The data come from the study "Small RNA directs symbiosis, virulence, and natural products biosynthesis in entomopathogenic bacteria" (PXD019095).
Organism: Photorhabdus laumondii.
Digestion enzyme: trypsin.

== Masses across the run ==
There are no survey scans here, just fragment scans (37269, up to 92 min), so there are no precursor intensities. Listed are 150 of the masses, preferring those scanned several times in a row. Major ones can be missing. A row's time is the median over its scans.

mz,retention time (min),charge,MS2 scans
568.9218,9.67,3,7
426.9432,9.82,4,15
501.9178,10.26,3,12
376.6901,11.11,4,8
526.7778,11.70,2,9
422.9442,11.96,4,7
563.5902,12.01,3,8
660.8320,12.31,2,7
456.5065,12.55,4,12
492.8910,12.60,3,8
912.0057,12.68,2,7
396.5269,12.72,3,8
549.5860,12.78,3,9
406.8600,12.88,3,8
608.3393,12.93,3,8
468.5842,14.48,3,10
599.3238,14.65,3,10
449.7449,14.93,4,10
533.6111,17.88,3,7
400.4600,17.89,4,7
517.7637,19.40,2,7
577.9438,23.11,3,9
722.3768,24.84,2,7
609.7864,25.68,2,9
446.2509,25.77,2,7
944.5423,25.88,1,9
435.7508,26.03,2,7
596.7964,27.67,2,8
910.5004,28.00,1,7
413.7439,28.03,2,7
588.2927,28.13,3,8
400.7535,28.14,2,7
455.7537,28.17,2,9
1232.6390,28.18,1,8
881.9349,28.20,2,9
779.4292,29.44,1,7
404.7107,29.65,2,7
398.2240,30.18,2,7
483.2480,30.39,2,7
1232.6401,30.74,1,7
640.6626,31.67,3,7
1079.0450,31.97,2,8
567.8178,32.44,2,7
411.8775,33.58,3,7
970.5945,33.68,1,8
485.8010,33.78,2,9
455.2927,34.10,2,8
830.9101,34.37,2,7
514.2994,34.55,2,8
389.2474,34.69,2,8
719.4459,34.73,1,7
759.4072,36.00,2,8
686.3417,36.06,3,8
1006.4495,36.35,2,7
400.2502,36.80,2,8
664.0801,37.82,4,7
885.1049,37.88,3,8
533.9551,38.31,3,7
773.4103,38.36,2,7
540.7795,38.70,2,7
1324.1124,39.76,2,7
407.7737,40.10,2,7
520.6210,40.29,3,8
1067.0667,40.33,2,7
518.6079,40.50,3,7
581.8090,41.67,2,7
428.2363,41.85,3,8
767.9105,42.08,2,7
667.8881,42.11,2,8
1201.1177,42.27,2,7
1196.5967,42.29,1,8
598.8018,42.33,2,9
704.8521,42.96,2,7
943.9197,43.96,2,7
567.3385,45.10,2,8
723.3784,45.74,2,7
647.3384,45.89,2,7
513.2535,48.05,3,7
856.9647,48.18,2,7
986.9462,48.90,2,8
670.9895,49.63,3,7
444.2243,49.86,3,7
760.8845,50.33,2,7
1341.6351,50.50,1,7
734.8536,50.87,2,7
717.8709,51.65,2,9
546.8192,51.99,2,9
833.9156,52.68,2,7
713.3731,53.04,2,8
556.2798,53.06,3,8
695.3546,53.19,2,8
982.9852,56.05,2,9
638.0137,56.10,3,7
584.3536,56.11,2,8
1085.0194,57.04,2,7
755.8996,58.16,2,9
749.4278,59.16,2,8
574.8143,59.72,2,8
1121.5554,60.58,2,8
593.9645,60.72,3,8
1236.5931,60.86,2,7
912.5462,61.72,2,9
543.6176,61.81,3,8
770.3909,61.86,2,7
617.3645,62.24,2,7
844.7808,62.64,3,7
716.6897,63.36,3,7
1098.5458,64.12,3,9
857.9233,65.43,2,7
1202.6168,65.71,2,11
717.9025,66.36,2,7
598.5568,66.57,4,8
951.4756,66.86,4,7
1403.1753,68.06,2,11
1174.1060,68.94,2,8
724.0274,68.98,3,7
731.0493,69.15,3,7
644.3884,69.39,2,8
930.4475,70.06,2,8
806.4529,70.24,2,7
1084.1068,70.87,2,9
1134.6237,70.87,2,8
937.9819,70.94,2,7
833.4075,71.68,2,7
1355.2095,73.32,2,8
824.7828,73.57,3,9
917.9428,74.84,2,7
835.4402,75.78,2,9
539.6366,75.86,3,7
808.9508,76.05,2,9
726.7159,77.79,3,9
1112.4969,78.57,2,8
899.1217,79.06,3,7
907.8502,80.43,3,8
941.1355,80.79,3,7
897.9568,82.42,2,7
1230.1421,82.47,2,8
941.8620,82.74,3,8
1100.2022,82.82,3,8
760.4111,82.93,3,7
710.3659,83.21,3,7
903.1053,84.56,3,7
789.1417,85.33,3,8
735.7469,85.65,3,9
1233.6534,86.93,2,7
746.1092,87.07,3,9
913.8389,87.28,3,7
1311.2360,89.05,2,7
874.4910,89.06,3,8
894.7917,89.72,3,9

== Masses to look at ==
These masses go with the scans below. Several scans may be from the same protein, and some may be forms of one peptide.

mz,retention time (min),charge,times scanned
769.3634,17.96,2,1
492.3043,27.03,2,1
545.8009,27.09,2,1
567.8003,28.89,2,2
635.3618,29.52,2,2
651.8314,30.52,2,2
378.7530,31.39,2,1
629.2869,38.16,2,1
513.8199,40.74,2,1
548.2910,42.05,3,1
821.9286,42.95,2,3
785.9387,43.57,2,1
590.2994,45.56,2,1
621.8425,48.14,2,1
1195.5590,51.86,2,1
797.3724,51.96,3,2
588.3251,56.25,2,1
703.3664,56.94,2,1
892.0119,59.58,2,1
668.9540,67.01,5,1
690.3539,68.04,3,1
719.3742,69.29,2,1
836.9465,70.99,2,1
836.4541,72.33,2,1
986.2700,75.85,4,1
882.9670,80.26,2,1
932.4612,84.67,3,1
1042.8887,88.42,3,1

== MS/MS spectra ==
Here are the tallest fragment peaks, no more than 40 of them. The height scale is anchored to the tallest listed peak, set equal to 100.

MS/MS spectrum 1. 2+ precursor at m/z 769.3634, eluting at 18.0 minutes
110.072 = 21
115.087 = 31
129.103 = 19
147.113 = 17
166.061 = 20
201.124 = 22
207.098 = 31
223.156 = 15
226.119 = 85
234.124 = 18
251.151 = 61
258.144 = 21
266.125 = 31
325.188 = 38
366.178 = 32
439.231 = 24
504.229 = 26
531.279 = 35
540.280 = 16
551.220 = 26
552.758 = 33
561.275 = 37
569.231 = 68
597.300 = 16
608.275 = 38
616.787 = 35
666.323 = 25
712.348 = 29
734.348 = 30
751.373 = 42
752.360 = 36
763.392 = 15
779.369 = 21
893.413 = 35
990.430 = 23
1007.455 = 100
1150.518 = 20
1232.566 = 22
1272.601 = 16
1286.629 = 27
Identified fragments:
  207.098 y2+ +TS
  531.279 y5+ +PQV
  569.231 b5+
  779.369 b7+ +PL
  893.413 b8+ +N
  1007.455 b9+ +N
  504.229 b9++
  552.758 b10++ +P
  1232.566 b11+ +Q
  616.787 b11++
  666.323 b12++ +V
  551.220 b5-H2O+
  990.430 b9-NH3+
  608.275 b11-NH3++
  751.373 a7+
  201.124 VT internal
  226.119 QP internal
  325.188 PLN internal
  439.231 PLNN internal
  110.072 immonium H
Candidate peptides:
1. SEHSQPLNNPQVTS: very strong
Source protein: Envelope biogenesis factor ElyC (elyC, A0A6L9JK97)

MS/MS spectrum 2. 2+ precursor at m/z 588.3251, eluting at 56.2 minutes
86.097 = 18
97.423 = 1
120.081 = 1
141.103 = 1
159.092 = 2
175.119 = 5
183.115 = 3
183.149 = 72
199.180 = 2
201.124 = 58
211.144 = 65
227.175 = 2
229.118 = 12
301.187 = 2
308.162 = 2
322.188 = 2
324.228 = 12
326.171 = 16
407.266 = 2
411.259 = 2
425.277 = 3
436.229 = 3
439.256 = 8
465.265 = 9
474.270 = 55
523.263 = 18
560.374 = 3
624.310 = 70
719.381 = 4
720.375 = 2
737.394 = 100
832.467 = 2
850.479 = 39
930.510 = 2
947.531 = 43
Identified fragments:
  175.119 y1+ +R
  322.188 y2+ +F
  436.229 y3+ +N
  523.263 y4+ +S
  624.310 y5+ +T
  737.394 y6+ +L
  850.479 y7+ +L
  947.531 y8+ +P
  474.270 y8++
  229.118 b2+ +DL
  326.171 b3+ +P
  439.256 b4+ +L
  719.381 y6-H2O+
  720.375 y6-NH3+
  832.467 y7-H2O+
  930.510 y8-NH3+
  465.265 y8-H2O++
  308.162 b3-H2O+
  201.124 a2+
  411.259 a4+
  183.149 LP-CO internal
  199.180 LL-CO internal
  211.144 LP internal
  227.175 LL internal
  324.228 LPL internal
  425.277 PLLT internal
  86.097 immonium L/I
  120.081 immonium F
Candidate peptides:
1. DLPLLTSNFR: very strong
Source protein: Carbamoyl phosphate synthase small chain (carA, Q7N8W2)

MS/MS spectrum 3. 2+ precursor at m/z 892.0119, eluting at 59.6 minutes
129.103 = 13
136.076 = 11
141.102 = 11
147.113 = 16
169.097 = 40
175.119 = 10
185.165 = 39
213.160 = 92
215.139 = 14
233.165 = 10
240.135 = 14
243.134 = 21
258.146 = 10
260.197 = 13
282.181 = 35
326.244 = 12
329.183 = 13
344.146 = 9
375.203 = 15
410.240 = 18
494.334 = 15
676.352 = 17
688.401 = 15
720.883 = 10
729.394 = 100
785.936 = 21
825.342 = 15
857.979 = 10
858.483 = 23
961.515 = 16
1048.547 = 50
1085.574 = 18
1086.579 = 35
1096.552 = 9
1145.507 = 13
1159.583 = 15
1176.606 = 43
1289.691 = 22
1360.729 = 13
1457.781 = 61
Identified fragments:
  147.113 y1+ +K
  260.197 y2+ +L
  688.401 y6+
  961.515 y8+ +C(+57.02)I
  1048.547 y9+ +S
  1176.606 y10+ +Q
  1289.691 y11+ +I
  1360.729 y12+ +A
  1457.781 y13+ +P
  729.394 y13++
  785.936 y14++ +L
  213.160 b2+ +VL
  326.244 b3+ +L
  494.334 b5+ +PA
  129.103 y1-H2O+
  1159.583 y10-NH3+
  720.883 y13-NH3++
  185.165 a2+
  141.102 PA-CO internal
  169.097 PA internal
  282.181 LPA internal
  329.183 IQS internal
  410.240 PAIQ internal
Candidate peptides:
1. VLLPAIQSC(+57.02)INSQVLK: very strong
Source protein: ROK family protein (GPY51_11935, A0A6L9JNU6)

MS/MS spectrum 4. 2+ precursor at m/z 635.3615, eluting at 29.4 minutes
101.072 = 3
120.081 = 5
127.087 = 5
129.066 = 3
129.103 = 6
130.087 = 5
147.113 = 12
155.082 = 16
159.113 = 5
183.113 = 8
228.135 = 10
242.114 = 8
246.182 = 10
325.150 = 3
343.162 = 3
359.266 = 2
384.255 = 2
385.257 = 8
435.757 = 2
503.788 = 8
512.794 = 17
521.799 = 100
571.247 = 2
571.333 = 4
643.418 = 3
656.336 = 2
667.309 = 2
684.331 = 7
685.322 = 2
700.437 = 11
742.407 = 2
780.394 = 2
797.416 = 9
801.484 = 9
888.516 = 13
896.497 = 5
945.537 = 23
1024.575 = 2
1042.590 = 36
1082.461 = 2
Identified fragments: no ion series assigned
Candidate peptides: unidentified

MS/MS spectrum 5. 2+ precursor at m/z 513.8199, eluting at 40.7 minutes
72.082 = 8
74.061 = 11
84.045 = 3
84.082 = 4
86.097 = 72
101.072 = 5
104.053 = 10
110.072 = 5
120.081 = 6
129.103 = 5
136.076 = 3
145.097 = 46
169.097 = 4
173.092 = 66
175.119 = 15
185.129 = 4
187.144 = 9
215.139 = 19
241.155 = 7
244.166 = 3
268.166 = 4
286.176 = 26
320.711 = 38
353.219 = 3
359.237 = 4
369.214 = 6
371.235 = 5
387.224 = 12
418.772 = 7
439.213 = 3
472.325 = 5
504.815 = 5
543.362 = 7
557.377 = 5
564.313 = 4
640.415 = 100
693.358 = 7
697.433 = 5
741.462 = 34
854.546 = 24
Identified fragments:
  175.119 y1+ +R
  359.237 y3+ +AI
  472.325 y4+ +L
  543.362 y5+ +A
  640.415 y6+ +P
  320.711 y6++
  741.462 y7+ +T
  371.235 y7++
  854.546 y8+ +L
  173.092 b2+ +TA
  286.176 b3+ +L
  387.224 b4+ +T
  418.772 y8-H2O++
  268.166 b3-H2O+
  369.214 b4-H2O+
  74.061 a1+
  145.097 a2+
  504.815 prec-H2O++
  169.097 PA internal
  185.129 AL internal
  187.144 LT-CO internal
  215.139 LT internal
  353.219 PALA internal
  86.097 immonium L/I
Candidate peptides:
1. TALTPALAIR: very strong
Source protein: HigA family addiction module antidote protein (GPY51_06950, A0A6L9JLG9)

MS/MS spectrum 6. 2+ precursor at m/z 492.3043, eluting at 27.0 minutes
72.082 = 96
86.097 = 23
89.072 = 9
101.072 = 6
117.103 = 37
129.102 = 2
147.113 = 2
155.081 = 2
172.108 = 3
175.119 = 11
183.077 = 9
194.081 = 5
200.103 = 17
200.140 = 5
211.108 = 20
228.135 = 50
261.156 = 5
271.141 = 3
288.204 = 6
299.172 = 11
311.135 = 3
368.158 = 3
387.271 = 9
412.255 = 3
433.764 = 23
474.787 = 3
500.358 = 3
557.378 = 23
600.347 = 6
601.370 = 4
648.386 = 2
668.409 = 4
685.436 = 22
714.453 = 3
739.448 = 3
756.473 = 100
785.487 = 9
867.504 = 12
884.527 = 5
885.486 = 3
Identified fragments:
  175.119 y1+ +R
  288.204 y2+ +I
  387.271 y3+ +V
  500.358 y4+ +L
  557.378 y5+ +G
  685.436 y6+ +Q
  756.473 y7+ +A
  884.527 y8+ +Q
  228.135 b2+ +VQ
  299.172 b3+ +A
  668.409 y6-NH3+
  739.448 y7-NH3+
  867.504 y8-NH3+
  211.108 b2-NH3+
  200.140 a2+
  172.108 QA-CO internal
  200.103 QA internal
  72.082 immonium V
  86.097 immonium L/I
  101.072 immonium Q
Candidate peptides:
1. VQAQGLVIR: very strong
Source protein: Carbamoyl phosphate synthase small chain (carA, Q7N8W2)

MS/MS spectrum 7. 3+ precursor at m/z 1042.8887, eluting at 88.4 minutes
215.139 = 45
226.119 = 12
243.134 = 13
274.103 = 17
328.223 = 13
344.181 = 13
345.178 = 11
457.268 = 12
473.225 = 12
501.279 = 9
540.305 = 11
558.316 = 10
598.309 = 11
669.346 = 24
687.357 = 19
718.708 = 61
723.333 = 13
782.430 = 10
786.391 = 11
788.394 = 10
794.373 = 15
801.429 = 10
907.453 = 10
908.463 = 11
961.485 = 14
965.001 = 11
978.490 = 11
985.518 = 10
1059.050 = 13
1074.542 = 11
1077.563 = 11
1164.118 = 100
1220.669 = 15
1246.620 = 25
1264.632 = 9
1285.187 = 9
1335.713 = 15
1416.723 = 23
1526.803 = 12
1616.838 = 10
Identified fragments:
  723.333 y7+
  794.373 y8+ +A
  907.453 y9+ +L
  978.490 y10+ +A
  1526.803 y15+
  985.518 y19++
  1059.050 y20++ +F
  1164.118 y22++ +PI
  1220.669 y23++ +I
  1285.187 y24++ +E
  1335.713 y25++ +T
  215.139 b2+ +TL
  328.223 b3+ +L
  457.268 b4+ +E
  558.316 b5+ +T
  687.357 b6+ +E
  961.485 y10-NH3+
  1074.542 y11-NH3+
  540.305 b5-H2O+
  669.346 b6-H2O+
  782.430 b7-H2O+
  1416.723 b27-NH3++
  243.134 LE internal
  344.181 LET internal
  473.225 LETE internal
  908.463 y9+ isotope
Candidate peptides:
1. TLLETEIPIFGIC(+57.02)LGHQLLALASGAETMK: strong
Source protein: Carbamoyl phosphate synthase small chain (carA, Q7N8W2)

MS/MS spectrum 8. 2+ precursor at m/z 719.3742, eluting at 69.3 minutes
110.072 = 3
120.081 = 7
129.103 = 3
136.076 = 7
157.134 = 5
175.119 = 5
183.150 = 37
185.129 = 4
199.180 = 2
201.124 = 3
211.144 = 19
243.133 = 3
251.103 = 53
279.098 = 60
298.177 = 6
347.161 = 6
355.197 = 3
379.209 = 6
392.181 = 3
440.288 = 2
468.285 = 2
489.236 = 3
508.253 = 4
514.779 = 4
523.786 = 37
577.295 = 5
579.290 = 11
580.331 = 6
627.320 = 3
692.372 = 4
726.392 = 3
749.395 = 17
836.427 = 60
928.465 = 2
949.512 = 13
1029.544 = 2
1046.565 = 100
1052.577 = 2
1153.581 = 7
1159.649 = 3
Identified fragments: no ion series assigned
Candidate peptides: unassigned

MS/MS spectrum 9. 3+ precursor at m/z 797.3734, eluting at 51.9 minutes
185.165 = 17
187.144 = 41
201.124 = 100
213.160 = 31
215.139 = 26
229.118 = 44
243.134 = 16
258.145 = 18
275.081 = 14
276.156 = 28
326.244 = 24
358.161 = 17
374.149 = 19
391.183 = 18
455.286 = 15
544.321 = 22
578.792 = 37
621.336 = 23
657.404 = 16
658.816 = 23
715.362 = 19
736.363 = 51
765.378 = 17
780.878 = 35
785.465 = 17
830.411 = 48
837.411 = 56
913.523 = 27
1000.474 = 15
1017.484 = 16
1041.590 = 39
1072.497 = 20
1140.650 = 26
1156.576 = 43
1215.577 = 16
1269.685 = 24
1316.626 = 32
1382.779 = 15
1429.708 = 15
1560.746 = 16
Identified fragments:
  276.156 y2+ +EK
  391.183 y3+ +D
  765.378 y7+
  1215.577 y11+
  1316.626 y12+ +T
  658.816 y12++
  1429.708 y13+ +I
  715.362 y13++
  1560.746 y14+ +M
  780.878 y14++
  830.411 y15++ +V
  229.118 b2+ +DL
  358.161 b3+ +E
  1000.474 b18++
  258.145 y2-H2O+
  1072.497 y19-H2O++
  201.124 a2+
  187.144 IT-CO internal
  215.139 IT internal
  243.134 LE internal
  275.081 C(+57.02)N internal
  374.149 C(+57.02)NV internal
Candidate peptides:
1. DLEC(+57.02)NVVMITAQNHGFAVDEK: very strong
Source protein: Carbamoyl phosphate synthase small chain (carA, Q7N8W2)
Another precursor seems to contribute: LVLEVQQQLGGGVVR/2 at m/z 797.97, with b2+ 213.160, b3+ 326.244, b4+ 455.286, y6+ 544.321, y7+ 657.404, y8+ 785.465, y9+ 913.523, y10+ 1041.590, y11+ 1140.650, y12+ 1269.685, y13+ 1382.779

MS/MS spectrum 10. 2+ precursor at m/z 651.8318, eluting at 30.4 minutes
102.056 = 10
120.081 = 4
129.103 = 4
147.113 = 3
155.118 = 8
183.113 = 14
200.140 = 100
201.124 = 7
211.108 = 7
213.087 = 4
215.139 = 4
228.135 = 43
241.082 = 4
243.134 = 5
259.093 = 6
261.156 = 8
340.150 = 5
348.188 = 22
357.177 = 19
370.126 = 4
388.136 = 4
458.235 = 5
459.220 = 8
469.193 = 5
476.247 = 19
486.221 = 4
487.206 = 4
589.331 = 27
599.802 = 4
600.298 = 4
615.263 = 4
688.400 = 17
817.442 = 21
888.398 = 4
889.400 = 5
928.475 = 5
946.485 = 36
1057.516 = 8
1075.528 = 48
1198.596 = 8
Identified fragments:
  147.113 y1+ +K
  261.156 y3+ +GG
  348.188 y4+ +S
  476.247 y5+ +Q
  589.331 y6+ +I
  688.400 y7+ +V
  817.442 y8+ +E
  946.485 y9+ +E
  1075.528 y10+ +E
  228.135 b2+ +NL
  357.177 b3+ +E
  486.221 b4+ +E
  615.263 b5+ +E
  129.103 y1-H2O+
  458.235 y5-H2O+
  459.220 y5-NH3+
  928.475 y9-H2O+
  1057.516 y10-H2O+
  211.108 b2-NH3+
  340.150 b3-NH3+
  469.193 b4-NH3+
  200.140 a2+
  215.139 LE-CO internal
  241.082 EE-H2O internal
  243.134 LE internal
  259.093 EE internal
  370.126 EEE-H2O internal
  388.136 EEE internal
  487.206 EEEV internal
  102.056 immonium E
Candidate peptides:
1. NLEEEVIQSGGK: very strong
Source protein: LysR family transcriptional regulator (GPY51_02360, A0A6L9JG34)

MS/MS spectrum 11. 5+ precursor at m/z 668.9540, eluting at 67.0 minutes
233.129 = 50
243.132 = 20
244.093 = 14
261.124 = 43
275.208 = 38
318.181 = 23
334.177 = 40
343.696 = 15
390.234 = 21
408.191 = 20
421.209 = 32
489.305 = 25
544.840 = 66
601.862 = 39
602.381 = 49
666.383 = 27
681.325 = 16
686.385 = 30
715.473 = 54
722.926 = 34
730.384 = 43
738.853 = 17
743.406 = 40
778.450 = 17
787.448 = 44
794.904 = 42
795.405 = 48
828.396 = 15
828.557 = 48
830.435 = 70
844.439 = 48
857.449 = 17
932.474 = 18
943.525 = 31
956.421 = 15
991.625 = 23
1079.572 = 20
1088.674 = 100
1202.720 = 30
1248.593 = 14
Identified fragments: no ion series assigned
Candidate peptides: no confident match

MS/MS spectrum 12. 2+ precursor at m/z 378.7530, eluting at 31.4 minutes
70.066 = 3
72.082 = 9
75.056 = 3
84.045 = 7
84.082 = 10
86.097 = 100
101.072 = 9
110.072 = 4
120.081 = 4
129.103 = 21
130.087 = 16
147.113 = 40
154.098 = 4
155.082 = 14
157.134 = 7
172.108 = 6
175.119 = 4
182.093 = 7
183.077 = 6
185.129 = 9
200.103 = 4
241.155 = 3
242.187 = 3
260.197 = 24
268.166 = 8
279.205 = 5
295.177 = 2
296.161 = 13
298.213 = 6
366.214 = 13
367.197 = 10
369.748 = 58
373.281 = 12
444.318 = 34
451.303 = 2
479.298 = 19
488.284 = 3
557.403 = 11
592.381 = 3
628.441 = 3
Identified fragments:
  147.113 y1+ +K
  260.197 y2+ +L
  373.281 y3+ +L
  444.318 y4+ +A
  557.403 y5+ +I
  279.205 y5++
  628.441 y6+ +A
  200.103 b2+ +QA
  129.103 y1-H2O+
  130.087 y1-NH3+
  242.187 y2-H2O+
  182.093 b2-H2O+
  183.077 b2-NH3+
  295.177 b3-H2O+
  296.161 b3-NH3+
  366.214 b4-H2O+
  367.197 b4-NH3+
  479.298 b5-H2O+
  592.381 b6-H2O+
  101.072 a1+
  172.108 a2+
  369.748 prec-H2O++
  157.134 AI-CO internal
  185.129 AI internal
  298.213 IAL internal
  84.045 immonium Q-NH3
  84.082 immonium K-NH3
  86.097 immonium L/I
Candidate peptides:
1. QAIALLK: strong
Source protein: Photorhabdus luminescens subsp. laumondii TTO1 complete genome segment 3/17 (plu0624, Q7N8U3)

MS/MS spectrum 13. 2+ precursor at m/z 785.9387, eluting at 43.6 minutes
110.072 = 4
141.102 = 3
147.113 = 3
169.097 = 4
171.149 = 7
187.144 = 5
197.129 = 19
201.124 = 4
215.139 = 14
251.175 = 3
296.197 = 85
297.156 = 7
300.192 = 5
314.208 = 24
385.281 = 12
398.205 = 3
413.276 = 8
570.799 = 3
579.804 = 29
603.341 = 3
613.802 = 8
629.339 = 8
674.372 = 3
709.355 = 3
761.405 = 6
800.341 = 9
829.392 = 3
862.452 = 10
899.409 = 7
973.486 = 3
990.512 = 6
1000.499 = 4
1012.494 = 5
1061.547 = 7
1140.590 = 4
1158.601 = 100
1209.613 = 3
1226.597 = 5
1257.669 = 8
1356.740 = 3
Identified fragments:
  147.113 y1+ +K
  603.341 y5+
  674.372 y6+ +A
  761.405 y7+ +S
  862.452 y8+ +T
  990.512 y9+ +Q
  1061.547 y10+ +A
  1158.601 y11+ +P
  579.804 y11++
  1257.669 y12+ +V
  629.339 y12++
  1356.740 y13+ +V
  215.139 b2+ +LT
  314.208 b3+ +V
  413.276 b4+ +V
  973.486 y9-NH3+
  1140.590 y11-H2O+
  570.799 y11-H2O++
  197.129 b2-H2O+
  296.197 b3-H2O+
  187.144 a2+
  385.281 a4+
  141.102 PA-CO internal
  169.097 PA internal
  201.124 TV internal
  297.156 PAQ internal
  300.192 TVV internal
  398.205 PAQT internal
Candidate peptides:
1. LTVVPAQTSAEDVLK: very strong
Source protein: Carbamoyl phosphate synthase small chain (carA, Q7N8W2)

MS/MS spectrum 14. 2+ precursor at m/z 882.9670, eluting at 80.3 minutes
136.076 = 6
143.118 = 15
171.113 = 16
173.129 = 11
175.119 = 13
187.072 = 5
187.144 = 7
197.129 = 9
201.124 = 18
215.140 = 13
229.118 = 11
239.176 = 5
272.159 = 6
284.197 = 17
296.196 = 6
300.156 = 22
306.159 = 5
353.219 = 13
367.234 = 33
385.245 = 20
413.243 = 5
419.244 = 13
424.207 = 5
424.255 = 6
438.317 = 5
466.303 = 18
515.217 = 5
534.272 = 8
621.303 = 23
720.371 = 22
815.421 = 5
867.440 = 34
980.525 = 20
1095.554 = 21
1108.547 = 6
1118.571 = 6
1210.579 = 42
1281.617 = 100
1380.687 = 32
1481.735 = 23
Identified fragments:
  175.119 y1+ +R
  306.159 y2+ +M
  419.244 y3+ +I
  534.272 y4+ +D
  621.303 y5+ +S
  720.371 y6+ +V
  867.440 y7+ +F
  980.525 y8+ +L
  1095.554 y9+ +D
  1210.579 y10+ +D
  1281.617 y11+ +A
  1380.687 y12+ +V
  1481.735 y13+ +T
  171.113 b2+ +GL
  284.197 b3+ +L
  385.245 b4+ +T
  367.234 b4-H2O+
  466.303 b5-H2O+
  143.118 a2+
  173.129 TV-CO internal
  187.072 AD internal
  187.144 LT-CO internal
  197.129 LT-H2O internal
  201.124 TV internal
  215.140 LT internal
  229.118 DL internal
  272.159 TVA internal
Candidate peptides:
1. GLLTVADDLFVSDIMR: very strong
Source protein: CBS domain-containing protein (GPY51_05655, A0A6L9JKR1)

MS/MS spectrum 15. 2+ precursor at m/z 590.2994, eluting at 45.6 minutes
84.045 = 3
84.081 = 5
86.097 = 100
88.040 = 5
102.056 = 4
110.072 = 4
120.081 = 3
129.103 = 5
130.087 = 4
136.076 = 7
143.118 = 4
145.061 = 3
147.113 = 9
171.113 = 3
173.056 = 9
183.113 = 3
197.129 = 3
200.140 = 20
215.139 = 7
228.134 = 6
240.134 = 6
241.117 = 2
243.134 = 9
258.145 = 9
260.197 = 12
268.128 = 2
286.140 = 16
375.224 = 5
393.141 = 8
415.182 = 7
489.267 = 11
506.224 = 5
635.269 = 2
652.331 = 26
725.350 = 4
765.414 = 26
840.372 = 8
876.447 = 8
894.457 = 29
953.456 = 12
Identified fragments:
  147.113 y1+ +K
  260.197 y2+ +L
  375.224 y3+ +D
  489.267 y4+ +N
  652.331 y5+ +Y
  765.414 y6+ +L
  894.457 y7+ +E
  173.056 b2+ +DG
  286.140 b3+ +L
  415.182 b4+ +E
  129.103 y1-H2O+
  130.087 y1-NH3+
  876.447 y7-H2O+
  268.128 b3-H2O+
  88.040 a1+
  145.061 a2+
  258.145 a3+
  143.118 GL-CO internal
  171.113 GL internal
  215.139 LE-CO internal
  243.134 LE internal
  393.141 YND internal
  506.224 LYND internal
  84.045 immonium E-H2O
  84.081 immonium K-NH3
  86.097 immonium L/I
  102.056 immonium E
  136.076 immonium Y
Candidate peptides:
1. DGLELYNDLK: very strong
Source protein: LysR family transcriptional regulator (GPY51_02360, A0A6L9JG34)

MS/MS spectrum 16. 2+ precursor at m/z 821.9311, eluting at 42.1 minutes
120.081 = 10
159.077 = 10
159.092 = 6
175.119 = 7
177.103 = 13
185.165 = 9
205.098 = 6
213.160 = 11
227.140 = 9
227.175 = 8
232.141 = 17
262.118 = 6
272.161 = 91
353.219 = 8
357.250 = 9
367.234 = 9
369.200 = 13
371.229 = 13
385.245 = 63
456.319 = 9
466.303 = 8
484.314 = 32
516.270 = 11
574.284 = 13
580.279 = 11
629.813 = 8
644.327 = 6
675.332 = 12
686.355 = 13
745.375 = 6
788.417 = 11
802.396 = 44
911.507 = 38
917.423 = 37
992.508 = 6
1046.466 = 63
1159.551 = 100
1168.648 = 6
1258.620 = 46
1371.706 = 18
Identified fragments:
  175.119 y1+ +R
  232.141 y2+ +G
  369.200 y3+ +H
  516.270 y4+ +F
  644.327 y5+ +Q
  745.375 y6+ +T
  802.396 y7+ +G
  917.423 y8+ +D
  1046.466 y9+ +E
  1159.551 y10+ +L
  580.279 y10++
  1258.620 y11+ +V
  629.813 y11++
  1371.706 y12+ +L
  686.355 y12++
  159.077 b2+ +SA
  272.161 b3+ +I
  385.245 b4+ +L
  484.314 b5+ +V
  367.234 b4-H2O+
  466.303 b5-H2O+
  357.250 a4+
  456.319 a5+
  185.165 LV-CO internal
  213.160 LV internal
  227.175 IL internal
  120.081 immonium F
Candidate peptides:
1. SAILVLEDGTQFHGR: very strong
Source protein: Carbamoyl phosphate synthase small chain (carA, Q7N8W2)

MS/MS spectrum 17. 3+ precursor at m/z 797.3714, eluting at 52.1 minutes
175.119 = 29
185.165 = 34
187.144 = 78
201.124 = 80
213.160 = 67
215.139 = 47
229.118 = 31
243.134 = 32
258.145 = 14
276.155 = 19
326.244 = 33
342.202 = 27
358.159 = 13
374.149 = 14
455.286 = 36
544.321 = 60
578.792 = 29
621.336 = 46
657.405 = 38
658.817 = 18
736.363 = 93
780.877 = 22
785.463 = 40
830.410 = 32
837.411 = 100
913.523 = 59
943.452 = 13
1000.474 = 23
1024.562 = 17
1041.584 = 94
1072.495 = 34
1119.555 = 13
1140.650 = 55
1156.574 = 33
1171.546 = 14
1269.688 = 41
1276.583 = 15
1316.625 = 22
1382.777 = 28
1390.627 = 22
The same precursor as scan 9 and at about the same time. Shared peaks include that scan's b2+, b3+, b18++, y2+, y12+, y12++, y14++ and y15++.
Identified fragments:
  276.155 y2+ +EK
  1316.625 y12+
  658.817 y12++
  780.877 y14++ +MI
  830.410 y15++ +V
  229.118 b2+ +DL
  358.159 b3+ +E
  1000.474 b18++
  258.145 y2-H2O+
  1072.495 y19-H2O++
  201.124 a2+
  374.149 C(+57.02)NV internal
Candidate peptides:
1. DLEC(+57.02)NVVMITAQNHGFAVDEK: strong
Source protein: Carbamoyl phosphate synthase small chain (carA, Q7N8W2)
Another precursor seems to contribute: LVLEVQQQLGGGVVR/2 at m/z 797.97, with y1+ 175.119, b2+ 213.160, b3+ 326.244, b4+ 455.286, y6+ 544.321, y7+ 657.405, y8+ 785.463, y9+ 913.523, y10+ 1041.584, y11+ 1140.650, y12+ 1269.688, y13+ 1382.777

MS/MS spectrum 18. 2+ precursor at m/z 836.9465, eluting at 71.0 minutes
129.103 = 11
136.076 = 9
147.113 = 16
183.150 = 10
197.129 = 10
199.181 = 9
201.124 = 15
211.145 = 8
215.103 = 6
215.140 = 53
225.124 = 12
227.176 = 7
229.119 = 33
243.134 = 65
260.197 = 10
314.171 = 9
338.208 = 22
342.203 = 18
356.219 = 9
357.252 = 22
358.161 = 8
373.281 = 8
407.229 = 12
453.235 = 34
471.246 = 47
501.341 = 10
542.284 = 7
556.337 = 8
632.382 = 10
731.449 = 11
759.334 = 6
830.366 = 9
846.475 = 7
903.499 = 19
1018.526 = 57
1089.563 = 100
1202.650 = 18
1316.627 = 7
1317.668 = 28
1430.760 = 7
Identified fragments:
  147.113 y1+ +K
  260.197 y2+ +L
  373.281 y3+ +L
  501.341 y4+ +Q
  632.382 y5+ +M
  731.449 y6+ +V
  846.475 y7+ +D
  903.499 y8+ +G
  1018.526 y9+ +N(+0.98)
  1089.563 y10+ +A
  1202.650 y11+ +I
  1317.668 y12+ +D
  1430.760 y13+ +L
  243.134 b2+ +EL
  356.219 b3+ +L
  471.246 b4+ +D
  129.103 y1-H2O+
  225.124 b2-H2O+
  338.208 b3-H2O+
  453.235 b4-H2O+
  215.140 a2+
  199.181 LL-CO internal
  201.124 LD-CO internal
  215.103 DV internal
  227.176 LL internal
  229.119 LD internal
  342.203 LLD internal
Candidate peptides:
1. ELLDIAN(+0.98)GDVMQLLK: very strong
Source protein: LysR family transcriptional regulator (GPY51_02360, A0A6L9JG34)

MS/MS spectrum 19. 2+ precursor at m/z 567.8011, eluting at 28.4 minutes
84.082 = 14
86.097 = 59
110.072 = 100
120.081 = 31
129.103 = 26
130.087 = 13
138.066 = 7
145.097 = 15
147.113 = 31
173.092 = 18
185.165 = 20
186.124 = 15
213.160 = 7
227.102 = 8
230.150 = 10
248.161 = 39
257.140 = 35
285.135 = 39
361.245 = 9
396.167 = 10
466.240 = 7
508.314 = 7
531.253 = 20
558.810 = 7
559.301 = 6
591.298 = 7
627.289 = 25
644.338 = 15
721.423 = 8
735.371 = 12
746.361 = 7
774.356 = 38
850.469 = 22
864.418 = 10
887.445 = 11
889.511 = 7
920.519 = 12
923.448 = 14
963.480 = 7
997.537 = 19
Identified fragments:
  147.113 y1+ +K
  248.161 y2+ +T
  361.245 y3+ +I
  508.314 y4+ +F
  721.423 y7+ +GGV
  850.469 y8+ +E
  997.537 y9+ +F
  285.135 b2+ +HF
  627.289 b6+
  774.356 b7+ +F
  887.445 b8+ +I
  129.103 y1-H2O+
  130.087 y1-NH3+
  230.150 y2-H2O+
  396.167 b3-H2O+
  257.140 a2+
  746.361 a7+
  84.082 immonium K-NH3
  86.097 immonium L/I
  110.072 immonium H
  120.081 immonium F
Candidate peptides:
1. HFEGGVFITK: very strong
Source protein: Photorhabdus luminescens subsp. laumondii TTO1 complete genome segment 3/17 (plu0624, Q7N8U3)

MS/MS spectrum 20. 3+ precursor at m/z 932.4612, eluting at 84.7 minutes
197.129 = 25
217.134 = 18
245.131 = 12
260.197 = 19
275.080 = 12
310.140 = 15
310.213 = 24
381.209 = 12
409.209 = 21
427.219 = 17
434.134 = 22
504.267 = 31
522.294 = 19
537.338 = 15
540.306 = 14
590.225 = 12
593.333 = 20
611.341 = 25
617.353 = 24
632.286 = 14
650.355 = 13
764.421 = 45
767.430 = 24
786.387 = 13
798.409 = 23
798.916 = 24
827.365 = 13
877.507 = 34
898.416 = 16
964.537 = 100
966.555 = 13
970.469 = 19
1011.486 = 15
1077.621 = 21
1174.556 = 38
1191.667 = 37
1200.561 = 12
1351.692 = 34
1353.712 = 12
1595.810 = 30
Identified fragments:
  260.197 y2+ +LK
  504.267 y4+ +DE
  617.353 y5+ +L
  764.421 y6+ +F
  877.507 y7+ +L
  964.537 y8+ +S
  1077.621 y9+ +L
  1191.667 y10+ +N
  1351.692 y11+ +C(+57.02)
  1595.810 y13+ +PF
  798.409 y13++
  427.219 b4+
  540.306 b5+ +L
  611.341 b6+ +A
  767.430 b8+ +GV
  1200.561 b12+
  310.140 b3-H2O+
  409.209 b4-H2O+
  522.294 b5-H2O+
  593.333 b6-H2O+
  650.355 b7-H2O+
  197.129 PV internal
  217.134 PF-CO internal
  245.131 PF internal
  275.080 C(+57.02)N internal
  310.213 PVL internal
  434.134 C(+57.02)GTD internal
  537.338 PVLAGV internal
  632.286 PFC(+57.02)NL internal
  798.916 y13++ isotope
Candidate peptides:
1. ETPVLAGVC(+57.02)GTDPFC(+57.02)NLSLFLDELK: very strong
Source protein: Phosphoenolpyruvate hydrolase family protein (GPY51_03600, A0A6L9JJ89)

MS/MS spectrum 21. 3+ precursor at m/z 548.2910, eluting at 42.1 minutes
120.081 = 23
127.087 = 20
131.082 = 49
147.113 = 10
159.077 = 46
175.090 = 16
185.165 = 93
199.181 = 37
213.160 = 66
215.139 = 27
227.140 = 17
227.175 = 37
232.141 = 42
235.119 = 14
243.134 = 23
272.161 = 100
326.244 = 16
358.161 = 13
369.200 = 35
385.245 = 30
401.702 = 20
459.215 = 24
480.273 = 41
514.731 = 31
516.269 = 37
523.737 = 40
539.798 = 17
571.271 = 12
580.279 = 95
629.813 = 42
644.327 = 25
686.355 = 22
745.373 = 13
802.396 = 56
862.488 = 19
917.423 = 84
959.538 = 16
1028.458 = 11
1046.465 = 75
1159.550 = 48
Same neutral mass as scan 16, at another charge and at about the same time. The peaks in common include scan 16's y6+, y7+, y8+, y9+, y10+, y10++, y11++ and y12++.
Identified fragments:
  232.141 y2+ +GR
  369.200 y3+ +H
  516.269 y4+ +F
  644.327 y5+ +Q
  745.373 y6+ +T
  802.396 y7+ +G
  401.702 y7++
  917.423 y8+ +D
  459.215 y8++
  1046.465 y9+ +E
  523.737 y9++
  1159.550 y10+ +L
  580.279 y10++
  629.813 y11++ +V
  686.355 y12++ +L
  159.077 b2+ +SA
  272.161 b3+ +I
  385.245 b4+ +L
  1028.458 y9-H2O+
  514.731 y9-H2O++
  571.271 y10-H2O++
  131.082 a2+
  185.165 LV-CO internal
  199.181 IL-CO internal
  213.160 LV internal
  215.139 LE-CO internal
  227.175 IL internal
  243.134 LE internal
  326.244 ILV internal
  358.161 LED internal
  120.081 immonium F
Candidate peptides:
1. SAILVLEDGTQFHGR: very strong
Source protein: Carbamoyl phosphate synthase small chain (carA, Q7N8W2)

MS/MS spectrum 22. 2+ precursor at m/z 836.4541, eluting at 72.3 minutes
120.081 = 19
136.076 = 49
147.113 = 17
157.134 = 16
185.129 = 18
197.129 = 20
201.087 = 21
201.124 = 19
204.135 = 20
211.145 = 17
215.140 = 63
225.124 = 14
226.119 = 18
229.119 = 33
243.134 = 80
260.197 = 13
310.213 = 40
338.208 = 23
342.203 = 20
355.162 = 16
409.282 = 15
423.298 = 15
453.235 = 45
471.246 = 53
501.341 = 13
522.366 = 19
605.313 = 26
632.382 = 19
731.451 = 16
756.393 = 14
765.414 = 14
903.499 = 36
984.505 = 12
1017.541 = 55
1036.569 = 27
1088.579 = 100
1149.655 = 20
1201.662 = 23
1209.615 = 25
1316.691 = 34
Compared with scan 18, the neutral mass is about 0.98 Da lighter. Shared peaks include that scan's b2+, b4+, y1+, y2+, y4+, y5+, y6+ and y8+. Moved by the same mass: scan 18's y9+ to 1017.541, y10+ to 1088.579, y11+ to 1201.662, y12+ to 1316.691.
Identified fragments:
  147.113 y1+ +K
  260.197 y2+ +L
  501.341 y4+ +QL
  632.382 y5+ +M
  731.451 y6+ +V
  903.499 y8+ +GD
  1017.541 y9+ +N
  1088.579 y10+ +A
  1201.662 y11+ +I
  1316.691 y12+ +D
  243.134 b2+ +EL
  471.246 b4+ +LD
  225.124 b2-H2O+
  338.208 b3-H2O+
  453.235 b4-H2O+
  215.140 a2+
  157.134 IA-CO internal
  185.129 IA internal
  201.124 LD-CO internal
  229.119 LD internal
  342.203 LLD internal
Candidate peptides:
1. ELLDIANGDVMQLLK: very strong
Source protein: LysR family transcriptional regulator (GPY51_02360, A0A6L9JG34)
Another precursor seems to contribute: LPVIVIGITPLAYSSK/2 at m/z 836.01, with b2+ 211.145, b3+ 310.213, b4+ 423.298, b5+ 522.366, y7+ 765.414, y10+ 1036.569, y11+ 1149.655

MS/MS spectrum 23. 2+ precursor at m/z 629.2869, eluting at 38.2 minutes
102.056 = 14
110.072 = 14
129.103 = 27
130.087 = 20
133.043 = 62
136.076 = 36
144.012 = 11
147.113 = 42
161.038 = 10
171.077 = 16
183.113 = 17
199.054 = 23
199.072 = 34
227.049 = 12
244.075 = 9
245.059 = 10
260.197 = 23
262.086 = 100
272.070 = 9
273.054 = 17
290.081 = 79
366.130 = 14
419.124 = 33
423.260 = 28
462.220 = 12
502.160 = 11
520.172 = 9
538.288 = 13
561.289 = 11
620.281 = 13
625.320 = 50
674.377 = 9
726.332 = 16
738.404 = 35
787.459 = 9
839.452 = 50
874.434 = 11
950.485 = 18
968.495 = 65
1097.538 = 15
Identified fragments:
  147.113 y1+ +K
  260.197 y2+ +L
  423.260 y3+ +Y
  538.288 y4+ +D
  625.320 y5+ +S
  738.404 y6+ +L
  839.452 y7+ +T
  968.495 y8+ +E
  1097.538 y9+ +E
  290.081 b2+ +C(+57.02)E
  419.124 b3+ +E
  520.172 b4+ +T
  129.103 y1-H2O+
  130.087 y1-NH3+
  950.485 y8-H2O+
  272.070 b2-H2O+
  502.160 b4-H2O+
  133.043 a1+
  262.086 a2+
  620.281 prec-H2O++
  366.130 SDY internal
  102.056 immonium E
  136.076 immonium Y
Candidate peptides:
1. C(+57.02)EETLSDYLK: very strong
Source protein: Carbamoyl phosphate synthase small chain (carA, Q7N8W2)

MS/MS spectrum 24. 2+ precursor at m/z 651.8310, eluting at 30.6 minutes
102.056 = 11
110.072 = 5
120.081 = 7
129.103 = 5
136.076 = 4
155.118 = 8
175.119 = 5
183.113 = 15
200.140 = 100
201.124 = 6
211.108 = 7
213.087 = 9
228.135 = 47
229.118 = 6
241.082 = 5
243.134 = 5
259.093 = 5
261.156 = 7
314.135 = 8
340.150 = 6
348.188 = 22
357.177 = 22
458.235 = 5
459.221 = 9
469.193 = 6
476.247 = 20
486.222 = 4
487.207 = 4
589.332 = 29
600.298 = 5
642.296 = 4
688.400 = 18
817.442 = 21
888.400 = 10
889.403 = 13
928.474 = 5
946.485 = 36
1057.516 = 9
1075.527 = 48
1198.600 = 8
Same precursor as scan 10 and at about the same time. Shared peaks include that scan's y3+, y4+, y5+, y6+, y7+, y8+, y9+ and y10+.
Identified fragments:
  261.156 y3+ +GGK
  348.188 y4+ +S
  476.247 y5+ +Q
  589.332 y6+ +I
  688.400 y7+ +V
  817.442 y8+ +E
  946.485 y9+ +E
  1075.527 y10+ +E
  228.135 b2+ +NL
  357.177 b3+ +E
  486.222 b4+ +E
  129.103 y1-H2O+
  458.235 y5-H2O+
  459.221 y5-NH3+
  928.474 y9-H2O+
  1057.516 y10-H2O+
  211.108 b2-NH3+
  340.150 b3-NH3+
  469.193 b4-NH3+
  200.140 a2+
  201.124 EV-CO internal
  229.118 EV internal
  241.082 EE-H2O internal
  243.134 LE internal
  259.093 EE internal
  487.207 EEEV internal
  102.056 immonium E
Candidate peptides:
1. NLEEEVIQSGGK: very strong
Source protein: LysR family transcriptional regulator (GPY51_02360, A0A6L9JG34)

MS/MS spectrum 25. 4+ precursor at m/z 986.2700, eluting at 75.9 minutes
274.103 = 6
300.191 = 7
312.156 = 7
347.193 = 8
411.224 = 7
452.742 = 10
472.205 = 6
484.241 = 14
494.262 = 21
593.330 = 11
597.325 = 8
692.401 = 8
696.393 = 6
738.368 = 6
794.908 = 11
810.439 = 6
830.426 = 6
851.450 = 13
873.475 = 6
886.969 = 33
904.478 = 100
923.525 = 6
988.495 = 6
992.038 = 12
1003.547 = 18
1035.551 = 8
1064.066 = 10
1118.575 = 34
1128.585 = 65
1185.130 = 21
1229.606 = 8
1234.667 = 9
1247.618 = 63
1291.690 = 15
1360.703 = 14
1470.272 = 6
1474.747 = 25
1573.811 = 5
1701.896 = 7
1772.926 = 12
Identified fragments: no ion series assigned
Candidate peptides: unassigned

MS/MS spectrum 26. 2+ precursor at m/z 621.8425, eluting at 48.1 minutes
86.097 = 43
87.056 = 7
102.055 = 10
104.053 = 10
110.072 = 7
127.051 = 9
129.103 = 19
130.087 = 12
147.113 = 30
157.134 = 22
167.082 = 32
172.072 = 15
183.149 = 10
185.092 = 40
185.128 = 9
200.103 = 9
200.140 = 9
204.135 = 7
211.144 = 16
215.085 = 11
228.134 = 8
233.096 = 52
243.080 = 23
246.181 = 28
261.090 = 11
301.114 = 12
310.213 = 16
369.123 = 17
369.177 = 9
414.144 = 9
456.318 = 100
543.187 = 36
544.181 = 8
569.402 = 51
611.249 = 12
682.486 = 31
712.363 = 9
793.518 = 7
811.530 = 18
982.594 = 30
Identified fragments:
  147.113 y1+ +K
  246.181 y2+ +V
  456.318 y4+ +PI
  569.402 y5+ +L
  682.486 y6+ +I
  811.530 y7+ +E
  982.594 y9+ +GN
  261.090 b2+ +EM
  129.103 y1-H2O+
  130.087 y1-NH3+
  793.518 y7-H2O+
  243.080 b2-H2O+
  414.144 b4-H2O+
  543.187 b5-H2O+
  102.055 a1+
  233.096 a2+
  172.072 GN internal
  183.149 LP-CO internal
  211.144 LP internal
  301.114 GNE internal
  310.213 PIV internal
  86.097 immonium L/I
  87.056 immonium N
  104.053 immonium M
  544.181 b5-H2O+ isotope
Candidate peptides:
1. EMGNEILPIVK: very strong
Source protein: Phosphoenolpyruvate hydrolase family protein (GPY51_03600, A0A6L9JJ89)

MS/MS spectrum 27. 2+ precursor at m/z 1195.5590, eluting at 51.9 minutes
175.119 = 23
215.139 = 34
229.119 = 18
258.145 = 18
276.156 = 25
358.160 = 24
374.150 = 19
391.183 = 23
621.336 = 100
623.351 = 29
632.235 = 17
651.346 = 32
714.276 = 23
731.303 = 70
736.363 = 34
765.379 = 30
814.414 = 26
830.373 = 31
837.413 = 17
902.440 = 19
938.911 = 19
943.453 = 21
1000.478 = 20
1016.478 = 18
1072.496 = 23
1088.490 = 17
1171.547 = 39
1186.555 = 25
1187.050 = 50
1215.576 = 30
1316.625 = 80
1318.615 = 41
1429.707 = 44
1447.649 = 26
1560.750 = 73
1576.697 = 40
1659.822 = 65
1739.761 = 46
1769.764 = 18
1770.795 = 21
Same neutral mass as scan 9, at another charge and at about the same time. Shared peaks include scan 9's b18++, y2+, y3+, y7+, y11+, y12+, y13+ and y14+.
Identified fragments:
  276.156 y2+ +EK
  391.183 y3+ +D
  765.379 y7+
  902.440 y8+ +H
  1016.478 y9+ +N
  1215.576 y11+ +AQ
  1316.625 y12+ +T
  1429.707 y13+ +I
  1560.750 y14+ +M
  1659.822 y15+ +V
  229.119 b2+ +DL
  358.160 b3+ +E
  632.235 b5+ +C(+57.02)N
  731.303 b6+ +V
  830.373 b7+ +V
  1000.478 b18++
  258.145 y2-H2O+
  1072.496 y19-H2O++
  714.276 b6-NH3+
  1186.555 prec-H2O++
  1187.050 prec-NH3++
  215.139 IT internal
  374.150 C(+57.02)NV internal
Candidate peptides:
1. DLEC(+57.02)NVVMITAQNHGFAVDEK: very strong
Source protein: Carbamoyl phosphate synthase small chain (carA, Q7N8W2)

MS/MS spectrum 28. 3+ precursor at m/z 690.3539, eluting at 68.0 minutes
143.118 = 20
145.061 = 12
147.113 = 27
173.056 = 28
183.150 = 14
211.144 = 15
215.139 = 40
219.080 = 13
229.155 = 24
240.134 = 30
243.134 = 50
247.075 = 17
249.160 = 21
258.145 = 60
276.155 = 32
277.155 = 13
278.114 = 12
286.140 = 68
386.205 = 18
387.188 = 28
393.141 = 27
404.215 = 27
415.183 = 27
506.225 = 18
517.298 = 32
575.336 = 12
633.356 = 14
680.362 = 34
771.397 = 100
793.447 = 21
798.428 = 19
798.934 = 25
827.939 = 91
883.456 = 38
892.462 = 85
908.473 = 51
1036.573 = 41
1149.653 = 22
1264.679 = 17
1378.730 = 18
Against scan 15, the neutral mass is about 889.46 Da heavier. Recurring here: scan 15's b2+, b3+, b4+ and y1+. Moved by the same mass: that scan's y2+ to 1149.653 (y9+ here), y3+ to 1264.679 (y10+ here), y4+ to 1378.730 (y11+ here).
Identified fragments:
  147.113 y1+ +K
  276.155 y2+ +E
  404.215 y3+ +Q
  517.298 y4+ +L
  680.362 y5+ +Y
  793.447 y6+ +L
  908.473 y7+ +D
  1036.573 y8+ +K
  1149.653 y9+ +L
  575.336 y9++
  1264.679 y10+ +D
  1378.730 y11+ +N
  771.397 y12++ +Y
  827.939 y13++ +L
  892.462 y14++ +E
  173.056 b2+ +DG
  286.140 b3+ +L
  415.183 b4+ +E
  386.205 y3-H2O+
  387.188 y3-NH3+
  883.456 y14-H2O++
  145.061 a2+
  258.145 a3+
  215.139 LE-CO internal
  243.134 LE internal
  249.160 LY-CO internal
  277.155 LY internal
  278.114 YN internal
  393.141 YND internal
  506.225 LYND internal
Candidate peptides:
1. DGLELYNDLKDLYLQEK: very strong
Source protein: LysR family transcriptional regulator (GPY51_02360, A0A6L9JG34)

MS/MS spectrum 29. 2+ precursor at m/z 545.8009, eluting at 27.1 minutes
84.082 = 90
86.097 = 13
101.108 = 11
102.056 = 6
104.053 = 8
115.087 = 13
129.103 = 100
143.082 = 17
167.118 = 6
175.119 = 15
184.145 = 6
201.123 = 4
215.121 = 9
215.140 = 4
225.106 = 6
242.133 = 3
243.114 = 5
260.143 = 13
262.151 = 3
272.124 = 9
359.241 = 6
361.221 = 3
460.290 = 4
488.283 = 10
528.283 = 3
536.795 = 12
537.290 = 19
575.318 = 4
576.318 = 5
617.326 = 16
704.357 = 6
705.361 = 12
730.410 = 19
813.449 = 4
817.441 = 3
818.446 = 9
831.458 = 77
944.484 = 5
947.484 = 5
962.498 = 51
Identified fragments:
  175.119 y1+ +R
  359.241 y3+ +AL
  488.283 y4+ +E
  617.326 y5+ +E
  730.410 y6+ +L
  831.458 y7+ +T
  962.498 y8+ +M
  260.143 b2+ +KM
  813.449 y7-H2O+
  944.484 y8-H2O+
  242.133 b2-H2O+
  243.114 b2-NH3+
  101.108 a1+
  536.795 prec-H2O++
  537.290 prec-NH3++
  215.140 TL internal
  84.082 immonium K-NH3
  86.097 immonium L/I
  102.056 immonium E
  104.053 immonium M
Candidate peptides:
1. KMTLEEALR: very strong
Source protein: Photorhabdus luminescens subsp. laumondii TTO1 complete genome segment 3/17 (plu0624, Q7N8U3)

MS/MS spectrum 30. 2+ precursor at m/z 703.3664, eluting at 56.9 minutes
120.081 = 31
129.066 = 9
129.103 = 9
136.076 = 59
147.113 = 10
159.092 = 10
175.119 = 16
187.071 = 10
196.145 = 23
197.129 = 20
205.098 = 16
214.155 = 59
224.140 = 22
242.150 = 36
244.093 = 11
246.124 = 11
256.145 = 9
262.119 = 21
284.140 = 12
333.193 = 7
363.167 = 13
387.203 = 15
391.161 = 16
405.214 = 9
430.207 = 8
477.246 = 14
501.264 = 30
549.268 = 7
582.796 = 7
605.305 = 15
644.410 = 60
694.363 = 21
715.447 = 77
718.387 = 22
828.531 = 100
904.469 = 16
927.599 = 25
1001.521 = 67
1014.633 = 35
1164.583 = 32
Identified fragments:
  147.113 y1+ +K
  333.193 y2+ +W
  477.246 y4+ +GS
  605.305 y5+ +Q
  718.387 y6+ +L
  904.469 y7+ +W
  1001.521 y8+ +P
  501.264 y8++
  1164.583 y9+ +Y
  582.796 y9++
  242.150 b2+ +QI
  405.214 b3+ +Y
  129.103 y1-H2O+
  224.140 b2-H2O+
  387.203 b3-H2O+
  214.155 a2+
  694.363 prec-H2O++
  256.145 PW-CO internal
  284.140 PW internal
  136.076 immonium Y
  159.092 immonium W
Candidate peptides:
1. QIYPWLQGSWK: very strong
Source protein: Carbamoyl phosphate synthase small chain (carA, Q7N8W2)
Another precursor seems to contribute: FGGESVLAGSIIVR/2 at m/z 702.90, with y1+ 175.119, b2+ 205.098, b3+ 262.119, b4+ 391.161, y6+ 644.410, y7+ 715.447, y8+ 828.531, y9+ 927.599, y10+ 1014.633

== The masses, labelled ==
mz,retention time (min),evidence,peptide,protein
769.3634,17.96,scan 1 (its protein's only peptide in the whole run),SEHSQPLNNPQVTS,elyC (rests on one peptide)
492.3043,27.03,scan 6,VQAQGLVIR,carA
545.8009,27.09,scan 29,KMTLEEALR,Photorhabdus luminescens subsp. laumondii TTO1 complete genome segment 3/17 (Q7N8U3)
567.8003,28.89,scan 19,HFEGGVFITK,Photorhabdus luminescens subsp. laumondii TTO1 complete genome segment 3/17 (Q7N8U3)
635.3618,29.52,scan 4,unlabelled,-
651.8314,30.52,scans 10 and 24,NLEEEVIQSGGK,LysR family transcriptional regulator (A0A6L9JG34)
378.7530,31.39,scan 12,QAIALLK,Photorhabdus luminescens subsp. laumondii TTO1 complete genome segment 3/17 (Q7N8U3)
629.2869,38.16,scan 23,C(+57.02)EETLSDYLK,carA
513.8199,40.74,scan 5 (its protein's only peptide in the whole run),TALTPALAIR,HigA family addiction module antidote protein (A0A6L9JLG9) (rests on one peptide)
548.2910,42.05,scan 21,SAILVLEDGTQFHGR,carA
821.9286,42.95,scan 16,SAILVLEDGTQFHGR,carA
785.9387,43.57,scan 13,LTVVPAQTSAEDVLK,carA
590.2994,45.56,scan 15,DGLELYNDLK,LysR family transcriptional regulator (A0A6L9JG34)
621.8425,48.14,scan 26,EMGNEILPIVK,Phosphoenolpyruvate hydrolase family protein (A0A6L9JJ89)
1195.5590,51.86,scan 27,DLEC(+57.02)NVVMITAQNHGFAVDEK,carA
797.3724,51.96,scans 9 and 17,DLEC(+57.02)NVVMITAQNHGFAVDEK,carA
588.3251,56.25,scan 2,DLPLLTSNFR,carA
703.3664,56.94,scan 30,QIYPWLQGSWK,carA
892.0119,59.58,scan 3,VLLPAIQSC(+57.02)INSQVLK,ROK family protein (A0A6L9JNU6)
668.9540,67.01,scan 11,unlabelled,-
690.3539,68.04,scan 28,DGLELYNDLKDLYLQEK,LysR family transcriptional regulator (A0A6L9JG34)
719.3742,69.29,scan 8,unlabelled,-
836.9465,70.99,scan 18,ELLDIAN(+0.98)GDVMQLLK,LysR family transcriptional regulator (A0A6L9JG34)
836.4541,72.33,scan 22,ELLDIANGDVMQLLK,LysR family transcriptional regulator (A0A6L9JG34)
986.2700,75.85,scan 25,unlabelled,-
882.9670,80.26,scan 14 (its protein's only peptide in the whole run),GLLTVADDLFVSDIMR,CBS domain-containing protein (A0A6L9JKR1) (rests on one peptide)
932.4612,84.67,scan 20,ETPVLAGVC(+57.02)GTDPFC(+57.02)NLSLFLDELK,Phosphoenolpyruvate hydrolase family protein (A0A6L9JJ89)
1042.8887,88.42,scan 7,TLLETEIPIFGIC(+57.02)LGHQLLALASGAETMK,carA

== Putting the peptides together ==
- Scans 2, 6, 7, 9, 13, 16, 17, 21, 23, 27 and 30: 8 peptides of Carbamoyl phosphate synthase small chain (carA, Q7N8W2). These scans cover residues 4-18, 75-103, 166-176, 216-230, 257-285 and 299-319 of its 387 residues.
- Scans 10, 15, 18, 22, 24 and 28: 4 peptides of LysR family transcriptional regulator (GPY51_02360, A0A6L9JG34). These scans cover residues 61-77, 169-183 and 201-212 of its 287 residues.
- Scans 12, 19 and 29: 3 peptides of Photorhabdus luminescens subsp. laumondii TTO1 complete genome segment 3/17 (plu0624, Q7N8U3). These scans cover residues 18-27, 53-59 and 73-81 of its 88 residues.
- Scans 20 and 26: 2 peptides of Phosphoenolpyruvate hydrolase family protein (GPY51_03600, A0A6L9JJ89). These scans cover residues 75-110 of its 276 residues.